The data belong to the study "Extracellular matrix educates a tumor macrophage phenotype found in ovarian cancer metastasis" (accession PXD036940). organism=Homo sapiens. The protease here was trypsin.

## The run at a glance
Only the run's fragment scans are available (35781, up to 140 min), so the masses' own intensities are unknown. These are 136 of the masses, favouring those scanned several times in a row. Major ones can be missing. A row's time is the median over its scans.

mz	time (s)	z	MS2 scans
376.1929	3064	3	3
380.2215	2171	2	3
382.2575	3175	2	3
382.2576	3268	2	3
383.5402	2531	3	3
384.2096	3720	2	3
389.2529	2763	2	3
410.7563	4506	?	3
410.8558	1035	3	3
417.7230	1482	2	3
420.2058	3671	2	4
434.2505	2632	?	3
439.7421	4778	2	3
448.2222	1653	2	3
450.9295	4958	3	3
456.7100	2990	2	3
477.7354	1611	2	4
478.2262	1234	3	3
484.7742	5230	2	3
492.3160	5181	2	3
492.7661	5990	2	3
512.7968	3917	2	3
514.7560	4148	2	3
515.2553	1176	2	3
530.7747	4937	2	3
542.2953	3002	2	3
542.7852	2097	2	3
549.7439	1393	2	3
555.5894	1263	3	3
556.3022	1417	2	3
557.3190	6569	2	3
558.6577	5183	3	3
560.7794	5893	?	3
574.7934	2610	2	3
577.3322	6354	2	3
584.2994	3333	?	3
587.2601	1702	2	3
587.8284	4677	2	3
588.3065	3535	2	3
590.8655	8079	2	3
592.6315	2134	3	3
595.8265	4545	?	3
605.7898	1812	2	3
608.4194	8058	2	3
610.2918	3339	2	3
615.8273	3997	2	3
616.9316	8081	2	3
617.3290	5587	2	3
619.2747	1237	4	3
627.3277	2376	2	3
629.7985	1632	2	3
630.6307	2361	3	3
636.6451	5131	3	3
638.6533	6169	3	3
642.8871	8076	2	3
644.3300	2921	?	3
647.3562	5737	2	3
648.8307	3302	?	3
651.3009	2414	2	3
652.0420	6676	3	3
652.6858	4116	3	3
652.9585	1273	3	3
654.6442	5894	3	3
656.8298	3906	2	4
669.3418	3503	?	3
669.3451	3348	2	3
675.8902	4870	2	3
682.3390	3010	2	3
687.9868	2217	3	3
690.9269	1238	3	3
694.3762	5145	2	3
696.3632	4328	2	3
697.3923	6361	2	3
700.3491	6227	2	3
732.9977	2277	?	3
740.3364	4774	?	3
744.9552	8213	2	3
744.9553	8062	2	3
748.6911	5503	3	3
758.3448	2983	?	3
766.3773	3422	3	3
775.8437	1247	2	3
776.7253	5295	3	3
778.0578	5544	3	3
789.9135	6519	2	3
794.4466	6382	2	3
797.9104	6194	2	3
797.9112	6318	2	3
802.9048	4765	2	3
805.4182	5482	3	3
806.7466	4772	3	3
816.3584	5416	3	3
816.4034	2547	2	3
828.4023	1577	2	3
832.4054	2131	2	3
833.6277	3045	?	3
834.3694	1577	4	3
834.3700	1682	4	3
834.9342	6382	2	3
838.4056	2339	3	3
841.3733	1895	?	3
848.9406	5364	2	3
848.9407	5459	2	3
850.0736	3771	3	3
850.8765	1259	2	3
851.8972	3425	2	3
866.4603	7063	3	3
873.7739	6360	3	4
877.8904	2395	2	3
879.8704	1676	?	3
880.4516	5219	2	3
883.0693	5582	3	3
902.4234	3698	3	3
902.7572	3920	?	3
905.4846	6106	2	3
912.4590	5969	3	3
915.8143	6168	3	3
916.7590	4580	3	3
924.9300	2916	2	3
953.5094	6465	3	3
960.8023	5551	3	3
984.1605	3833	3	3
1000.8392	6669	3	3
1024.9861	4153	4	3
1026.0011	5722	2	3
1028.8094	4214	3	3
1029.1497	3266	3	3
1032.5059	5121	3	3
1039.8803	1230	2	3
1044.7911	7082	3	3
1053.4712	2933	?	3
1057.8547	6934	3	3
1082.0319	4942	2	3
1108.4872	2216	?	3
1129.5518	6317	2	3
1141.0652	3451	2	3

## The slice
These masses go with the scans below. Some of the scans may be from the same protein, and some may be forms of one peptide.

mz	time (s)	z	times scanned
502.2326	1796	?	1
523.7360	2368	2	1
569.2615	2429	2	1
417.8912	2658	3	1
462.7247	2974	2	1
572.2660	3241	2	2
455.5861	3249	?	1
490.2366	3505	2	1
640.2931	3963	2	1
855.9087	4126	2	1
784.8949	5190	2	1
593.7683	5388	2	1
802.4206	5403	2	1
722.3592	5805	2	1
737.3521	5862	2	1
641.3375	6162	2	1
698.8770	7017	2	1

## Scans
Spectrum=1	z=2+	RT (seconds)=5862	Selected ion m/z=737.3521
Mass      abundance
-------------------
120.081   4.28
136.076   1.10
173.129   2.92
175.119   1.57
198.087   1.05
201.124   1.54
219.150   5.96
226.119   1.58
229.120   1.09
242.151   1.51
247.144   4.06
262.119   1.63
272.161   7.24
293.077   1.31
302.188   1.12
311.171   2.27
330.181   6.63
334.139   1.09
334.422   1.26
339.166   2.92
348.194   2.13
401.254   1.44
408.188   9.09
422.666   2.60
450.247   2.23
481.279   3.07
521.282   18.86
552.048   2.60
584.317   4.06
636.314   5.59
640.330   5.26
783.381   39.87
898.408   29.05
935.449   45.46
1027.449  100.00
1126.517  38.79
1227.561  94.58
Sequence: VFTVEDFDAFQR
Confidence in the match: very high
Peak annotations:
120.081  imm. F
173.129  internal TV-CO
175.119  y1
201.124  internal TV
219.150  a2
229.120  internal VE
247.144  b2
330.181  b3-H2O
334.139  internal FDA
348.194  b3
450.247  y3
521.282  y4
636.314  y5
783.381  y6
898.408  y7
1027.449  y8
1126.517  y9
1227.561  y10

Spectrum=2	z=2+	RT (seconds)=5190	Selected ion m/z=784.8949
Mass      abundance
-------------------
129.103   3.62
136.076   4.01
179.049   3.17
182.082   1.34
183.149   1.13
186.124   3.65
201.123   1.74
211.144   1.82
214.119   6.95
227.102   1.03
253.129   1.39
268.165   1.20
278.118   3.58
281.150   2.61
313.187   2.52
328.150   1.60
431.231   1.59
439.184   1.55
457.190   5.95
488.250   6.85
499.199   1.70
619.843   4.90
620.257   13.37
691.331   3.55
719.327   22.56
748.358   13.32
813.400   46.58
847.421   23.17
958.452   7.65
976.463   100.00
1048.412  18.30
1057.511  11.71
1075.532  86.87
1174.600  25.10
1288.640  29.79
Sequence: DLKPETEYVVNVY
Confidence in the match: very high
Peak annotations:
136.076  imm. Y
182.082  y1
186.124  internal VN-CO
201.123  a2
214.119  internal VN
227.102  internal PE
281.150  y2
313.187  internal VVN
328.150  internal PET
457.190  internal PETE
620.257  internal PETEY
719.327  internal PETEYV
813.400  b7
958.452  b8-H2O
976.463  b8
1075.532  b9
1174.600  b10
1288.640  b11

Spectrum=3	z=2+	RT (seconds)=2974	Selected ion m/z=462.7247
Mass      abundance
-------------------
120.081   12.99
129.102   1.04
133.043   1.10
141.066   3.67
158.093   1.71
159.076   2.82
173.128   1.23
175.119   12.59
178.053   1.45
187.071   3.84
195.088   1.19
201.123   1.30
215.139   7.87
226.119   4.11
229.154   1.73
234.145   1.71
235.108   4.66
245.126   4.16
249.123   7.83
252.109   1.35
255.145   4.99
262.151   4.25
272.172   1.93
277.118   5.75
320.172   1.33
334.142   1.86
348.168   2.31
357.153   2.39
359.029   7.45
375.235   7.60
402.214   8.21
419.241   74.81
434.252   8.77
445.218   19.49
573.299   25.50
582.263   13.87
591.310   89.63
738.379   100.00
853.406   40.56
Sequence: ADFESLSR
Confidence in the match: very high
Peak annotations:
120.081  imm. F
158.093  y1-NH3
159.076  a2
173.128  internal SL-CO
175.119  y1
187.071  b2
201.123  internal SL
245.126  y2-NH3
249.123  internal FE-CO
262.151  y2
277.118  internal FE
334.142  b3
375.235  y3
573.299  y5-H2O
591.310  y5
738.379  y6
853.406  y7

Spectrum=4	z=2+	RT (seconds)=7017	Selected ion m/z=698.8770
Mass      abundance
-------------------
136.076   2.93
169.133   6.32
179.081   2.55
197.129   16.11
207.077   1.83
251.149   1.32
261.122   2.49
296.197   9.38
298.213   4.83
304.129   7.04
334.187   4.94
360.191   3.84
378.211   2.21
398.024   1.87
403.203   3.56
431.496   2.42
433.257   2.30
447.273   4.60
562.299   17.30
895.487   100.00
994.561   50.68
Sequence: (carb)-YPVVPVHLDTTI
Confidence in the match: low
Peak annotations:
136.076  imm. Y
169.133  internal PV-CO
179.081  a1
197.129  internal PV
207.077  b1
251.149  internal HL
296.197  internal PVV
304.129  b2
334.187  internal PVH
403.203  b3
433.257  internal VPVH
447.273  internal PVHL
562.299  y5
895.487  y8
994.561  y9

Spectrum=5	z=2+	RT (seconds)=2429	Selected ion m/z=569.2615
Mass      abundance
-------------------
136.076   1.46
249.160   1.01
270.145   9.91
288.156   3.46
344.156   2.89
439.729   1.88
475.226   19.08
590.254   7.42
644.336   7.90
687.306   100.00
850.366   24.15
Sequence: SSLYPDGEGGR
Confidence in the match: high
Peak annotations:
136.076  imm. Y
270.145  b3-H2O
288.156  b3
344.156  y7++
475.226  y5
590.254  y6
687.306  y7
850.366  y8

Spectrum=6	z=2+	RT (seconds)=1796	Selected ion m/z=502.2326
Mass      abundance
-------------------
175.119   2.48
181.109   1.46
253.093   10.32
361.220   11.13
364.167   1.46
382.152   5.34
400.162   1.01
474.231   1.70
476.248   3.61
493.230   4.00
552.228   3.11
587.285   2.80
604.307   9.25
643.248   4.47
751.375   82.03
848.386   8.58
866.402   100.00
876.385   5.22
Sequence: HDFQDSVR
Confidence in the match: very high
Peak annotations:
175.119  y1
253.093  b2
361.220  y3
382.152  b3-H2O
400.162  b3
476.248  y4
493.230  precursor-H2O++
587.285  y5-NH3
604.307  y5
643.248  b5
751.375  y6
848.386  y7-H2O
866.402  y7

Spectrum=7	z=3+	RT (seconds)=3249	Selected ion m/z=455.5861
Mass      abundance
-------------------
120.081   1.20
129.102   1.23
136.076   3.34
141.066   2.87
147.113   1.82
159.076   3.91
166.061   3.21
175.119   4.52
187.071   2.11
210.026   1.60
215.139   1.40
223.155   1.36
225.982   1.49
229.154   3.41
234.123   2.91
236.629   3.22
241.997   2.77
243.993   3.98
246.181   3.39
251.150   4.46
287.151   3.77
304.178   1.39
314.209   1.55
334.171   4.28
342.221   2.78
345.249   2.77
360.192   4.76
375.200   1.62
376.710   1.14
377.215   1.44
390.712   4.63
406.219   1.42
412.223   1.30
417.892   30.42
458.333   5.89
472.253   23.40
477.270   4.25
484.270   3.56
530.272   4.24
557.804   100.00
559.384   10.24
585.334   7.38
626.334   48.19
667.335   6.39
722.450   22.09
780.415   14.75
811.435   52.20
Sequence: IHFRPELPAER
Confidence in the match: very high
Peak annotations:
120.081  imm. F
175.119  y1
223.155  a2
236.629  y4++
251.150  b2
304.178  internal FR
375.200  y3
390.712  b6++
406.219  y7++
417.892  y10+++
472.253  y4
484.270  y8++
530.272  internal FRPE
557.804  y9++
585.334  y5
626.334  y10++
780.415  b6
811.435  y7

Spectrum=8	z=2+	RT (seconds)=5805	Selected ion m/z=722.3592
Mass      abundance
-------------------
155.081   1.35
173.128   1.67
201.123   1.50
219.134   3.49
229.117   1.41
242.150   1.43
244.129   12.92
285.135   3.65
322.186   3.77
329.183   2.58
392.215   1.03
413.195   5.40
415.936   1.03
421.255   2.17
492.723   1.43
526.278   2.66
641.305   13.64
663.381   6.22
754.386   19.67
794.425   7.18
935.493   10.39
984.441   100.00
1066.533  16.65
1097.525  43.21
Sequence: FHQLDIDDLQSI
Confidence in the match: very high
Peak annotations:
201.123  y2-H2O
219.134  y2
229.117  internal LD
242.150  internal QL
285.135  b2
329.183  y3-H2O
413.195  b3
492.723  b8++
526.278  b4
641.305  b5
754.386  b6
984.441  b8
1097.525  b9

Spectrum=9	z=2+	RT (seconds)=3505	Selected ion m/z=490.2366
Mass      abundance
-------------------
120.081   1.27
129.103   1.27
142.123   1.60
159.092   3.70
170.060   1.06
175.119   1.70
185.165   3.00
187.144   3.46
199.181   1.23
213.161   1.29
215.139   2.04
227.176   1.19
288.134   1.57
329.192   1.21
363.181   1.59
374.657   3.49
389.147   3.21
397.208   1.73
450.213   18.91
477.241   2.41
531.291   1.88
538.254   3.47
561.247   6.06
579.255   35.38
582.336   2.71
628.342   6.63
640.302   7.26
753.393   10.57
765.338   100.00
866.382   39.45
Sequence: LTWESGMR
Confidence in the match: very high
Peak annotations:
159.092  imm. W
175.119  y1
187.144  a2
215.139  b2
288.134  internal TW
363.181  y3
374.657  y6-NH3++
450.213  y4
561.247  y5-H2O
579.255  y5
765.338  y6
866.382  y7

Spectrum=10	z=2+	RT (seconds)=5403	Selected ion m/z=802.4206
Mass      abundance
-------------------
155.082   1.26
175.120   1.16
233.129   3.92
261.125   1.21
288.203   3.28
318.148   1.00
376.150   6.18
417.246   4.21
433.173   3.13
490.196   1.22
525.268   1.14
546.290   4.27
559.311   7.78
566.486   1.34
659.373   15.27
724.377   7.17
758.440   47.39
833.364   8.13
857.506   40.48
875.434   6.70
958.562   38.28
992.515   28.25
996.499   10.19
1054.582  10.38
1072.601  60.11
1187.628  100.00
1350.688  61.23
Sequence: VGPYDNTVVLEELR
Confidence in the match: very high
Peak annotations:
155.082  internal GP
175.120  y1
233.129  internal PY-CO
261.125  internal PY
288.203  y2
376.150  internal PYD
417.246  y3
433.173  internal GPYD
490.196  internal PYDN
546.290  y4
659.373  y5
724.377  y12++
758.440  y6
857.506  y7
958.562  y8
1054.582  y9-H2O
1072.601  y9
1187.628  y10
1350.688  y11

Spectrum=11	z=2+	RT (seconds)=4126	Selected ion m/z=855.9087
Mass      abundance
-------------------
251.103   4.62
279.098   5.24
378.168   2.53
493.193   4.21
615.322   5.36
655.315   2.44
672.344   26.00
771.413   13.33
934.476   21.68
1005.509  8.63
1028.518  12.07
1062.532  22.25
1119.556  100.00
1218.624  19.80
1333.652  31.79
Sequence: DYVDVGGAYVGPTQNR
Confidence in the match: very high
Peak annotations:
251.103  a2
279.098  b2
378.168  b3
493.193  b4
615.322  y5
655.315  y6-NH3
672.344  y6
771.413  y7
934.476  y8
1005.509  y9
1062.532  y10
1119.556  y11
1218.624  y12
1333.652  y13

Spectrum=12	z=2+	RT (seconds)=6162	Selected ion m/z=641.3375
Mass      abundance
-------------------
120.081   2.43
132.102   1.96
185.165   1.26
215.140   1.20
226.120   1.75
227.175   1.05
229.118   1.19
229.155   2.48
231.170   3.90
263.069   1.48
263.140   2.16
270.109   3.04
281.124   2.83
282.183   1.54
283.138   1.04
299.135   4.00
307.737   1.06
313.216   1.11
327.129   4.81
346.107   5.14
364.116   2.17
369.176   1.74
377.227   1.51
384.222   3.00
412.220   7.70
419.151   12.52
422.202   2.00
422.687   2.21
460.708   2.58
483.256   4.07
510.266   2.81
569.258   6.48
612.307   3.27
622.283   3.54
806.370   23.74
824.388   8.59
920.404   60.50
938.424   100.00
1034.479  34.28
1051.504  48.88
Sequence: GPGDLEAPSNLVI
Confidence in the match: very high
Peak annotations:
132.102  y1
229.118  internal DL
231.170  y2
270.109  internal PGD
299.135  a4
327.129  b4
412.220  internal PSNL
422.202  b5-H2O
569.258  b6
622.283  b7-H2O
806.370  b9-H2O
920.404  b10-H2O
938.424  b10
1034.479  b11-NH3
1051.504  b11

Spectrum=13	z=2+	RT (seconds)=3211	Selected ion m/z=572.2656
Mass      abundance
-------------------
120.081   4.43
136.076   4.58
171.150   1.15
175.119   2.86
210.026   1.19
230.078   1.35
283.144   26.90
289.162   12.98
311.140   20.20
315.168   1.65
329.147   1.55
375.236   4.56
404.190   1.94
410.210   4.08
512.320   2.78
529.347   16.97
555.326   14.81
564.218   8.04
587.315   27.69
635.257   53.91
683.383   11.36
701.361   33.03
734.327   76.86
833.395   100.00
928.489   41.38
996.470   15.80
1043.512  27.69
Sequence: FYVVAC(cam)DNR
Confidence in the match: very high
Peak annotations:
120.081  imm. F
136.076  imm. Y
175.119  y1
230.078  internal DN
283.144  a2
289.162  y2
311.140  b2
404.190  y3
410.210  b3
564.218  y4
635.257  y5
734.327  y6
833.395  y7

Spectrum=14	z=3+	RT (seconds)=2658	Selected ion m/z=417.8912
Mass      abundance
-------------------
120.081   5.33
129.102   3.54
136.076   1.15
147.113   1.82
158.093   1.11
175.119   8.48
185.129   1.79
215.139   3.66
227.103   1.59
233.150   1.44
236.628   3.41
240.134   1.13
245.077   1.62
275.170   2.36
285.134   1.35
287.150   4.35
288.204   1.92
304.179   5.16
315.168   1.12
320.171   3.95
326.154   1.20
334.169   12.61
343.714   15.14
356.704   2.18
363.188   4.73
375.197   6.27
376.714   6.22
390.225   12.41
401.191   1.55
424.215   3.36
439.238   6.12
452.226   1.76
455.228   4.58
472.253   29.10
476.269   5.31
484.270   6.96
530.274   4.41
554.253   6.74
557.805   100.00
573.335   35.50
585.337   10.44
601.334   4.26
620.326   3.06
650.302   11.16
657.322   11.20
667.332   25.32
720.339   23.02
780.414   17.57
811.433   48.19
Relative to scan 7, the neutral mass is about 113.08 Da lighter. Shared peaks include scan 7's y1, y3, y4, y4++, y5, y7, y8++ and y9++. Shifted by that mass, divided by the ion's charge: that scan's b6 to 667.332 (b5 here), b6++ to 334.169 (b5++ here).
Sequence: HFRPELPAER
Confidence in the match: very high
Peak annotations:
120.081  imm. F
158.093  y1-NH3
175.119  y1
227.103  internal PE
236.628  y4++
285.134  b2
304.179  internal FR
334.169  b5++
375.197  y3
439.238  b7++
455.228  y4-NH3
472.253  y4
484.270  y8++
530.274  b9-H2O++
557.805  y9++
585.337  y5
650.302  b5-NH3
667.332  b5
780.414  b6
811.433  y7

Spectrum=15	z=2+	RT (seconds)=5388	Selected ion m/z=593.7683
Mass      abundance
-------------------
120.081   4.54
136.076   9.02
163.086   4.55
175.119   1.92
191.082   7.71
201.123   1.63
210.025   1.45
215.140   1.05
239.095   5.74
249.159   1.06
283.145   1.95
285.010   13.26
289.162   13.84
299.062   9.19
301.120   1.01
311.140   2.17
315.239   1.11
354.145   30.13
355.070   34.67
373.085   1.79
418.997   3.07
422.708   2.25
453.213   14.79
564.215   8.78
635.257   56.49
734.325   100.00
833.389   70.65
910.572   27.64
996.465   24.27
Compared with scan 13, the neutral mass is about 43.01 Da heavier. The peaks in common include that scan's y1, y2, y4, y5, y6 and y7. Moved by the same mass: that scan's b2 to 354.145, b3 to 453.213.
Sequence: (carb)-FYVVAC(cam)DNR
Confidence in the match: high
Peak annotations:
120.081  imm. F
136.076  imm. Y
163.086  a1
175.119  y1
191.082  b1
289.162  y2
354.145  b2
453.213  b3
564.215  y4
635.257  y5
734.325  y6
833.389  y7
996.465  y8

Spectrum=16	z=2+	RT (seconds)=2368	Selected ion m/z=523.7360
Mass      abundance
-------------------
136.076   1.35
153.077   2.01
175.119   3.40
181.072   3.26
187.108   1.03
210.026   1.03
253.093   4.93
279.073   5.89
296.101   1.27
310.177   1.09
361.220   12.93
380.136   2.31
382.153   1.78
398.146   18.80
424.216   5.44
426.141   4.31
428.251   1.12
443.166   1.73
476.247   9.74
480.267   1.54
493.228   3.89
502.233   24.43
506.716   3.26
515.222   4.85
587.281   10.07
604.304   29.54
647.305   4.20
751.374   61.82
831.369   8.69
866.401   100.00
Compared with scan 6, this peptide measures about 43.01 Da heavier. Recurring here: scan 6's y1, y3, y4, y5, y6 and y7. Shifted by that mass: that scan's b2 to 296.101, b3 to 443.166.
Sequence: (carb)-HDFQDSVR
Confidence in the match: high
Peak annotations:
153.077  a1
175.119  y1
181.072  b1
187.108  internal SV
296.101  b2
361.220  y3
443.166  b3
476.247  y4
515.222  precursor-NH3++
587.281  y5-NH3
604.304  y5
751.374  y6
866.401  y7

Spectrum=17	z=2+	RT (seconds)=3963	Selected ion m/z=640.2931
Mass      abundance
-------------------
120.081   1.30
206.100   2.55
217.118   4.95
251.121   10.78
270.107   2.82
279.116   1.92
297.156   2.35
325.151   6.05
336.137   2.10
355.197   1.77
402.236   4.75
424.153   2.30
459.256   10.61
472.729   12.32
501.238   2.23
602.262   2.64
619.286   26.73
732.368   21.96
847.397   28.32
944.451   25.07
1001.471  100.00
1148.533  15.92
Sequence: MFGPDIC(cam)GPGTK
Confidence in the match: very high
Peak annotations:
120.081  imm. F
251.121  a2
270.107  internal GPD
279.116  b2
336.137  b3
402.236  y4
459.256  y5
472.729  y9++
501.238  y10++
602.262  y6-NH3
619.286  y6
732.368  y7
847.397  y8
944.451  y9
1001.471  y10
1148.533  y11

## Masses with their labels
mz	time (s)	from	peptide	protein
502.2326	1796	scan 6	HDFQDSVR	ITGA1
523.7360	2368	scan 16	(carb)-HDFQDSVR	ITGA1
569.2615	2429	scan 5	SSLYPDGEGGR	COL12A1
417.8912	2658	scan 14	HFRPELPAER	MAOA
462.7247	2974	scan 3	ADFESLSR	COL12A1
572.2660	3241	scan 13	FYVVAC(cam)DNR	RNASE3
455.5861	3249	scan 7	IHFRPELPAER	MAOA
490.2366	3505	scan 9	LTWESGMR	COL12A1
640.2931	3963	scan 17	MFGPDIC(cam)GPGTK	CALR
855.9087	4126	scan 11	DYVDVGGAYVGPTQNR	MAOA
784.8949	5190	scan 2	DLKPETEYVVNVY	COL12A1
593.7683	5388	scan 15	(carb)-FYVVAC(cam)DNR	RNASE3
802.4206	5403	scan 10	VGPYDNTVVLEELR	COL12A1
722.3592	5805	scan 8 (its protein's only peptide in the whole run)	FHQLDIDDLQSI	CBR1 (or a close relative) (rests on one peptide)
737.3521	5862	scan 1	VFTVEDFDAFQR	COL12A1
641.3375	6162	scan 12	GPGDLEAPSNLVI	COL12A1
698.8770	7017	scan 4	(carb)-YPVVPVHLDTTI (only a guess)	RNASE3, if the peptide is right

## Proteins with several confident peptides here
- Scans 1, 2, 3, 5, 9, 10 and 12: 7 peptides of Collagen alpha-1(XII) chain (COL12A1, Q99715). These scans cover residues 596-607, 1135-1148, 1359-1366, 1381-1393, 1443-1455, 1824-1834 and 2415-2422 of its 3063 residues.
- Scans 7, 11 and 14: 3 peptides of Amine oxidase [flavin-containing] A (MAOA, P21397). These scans cover residues 61-76 and 281-291 of its 527 residues.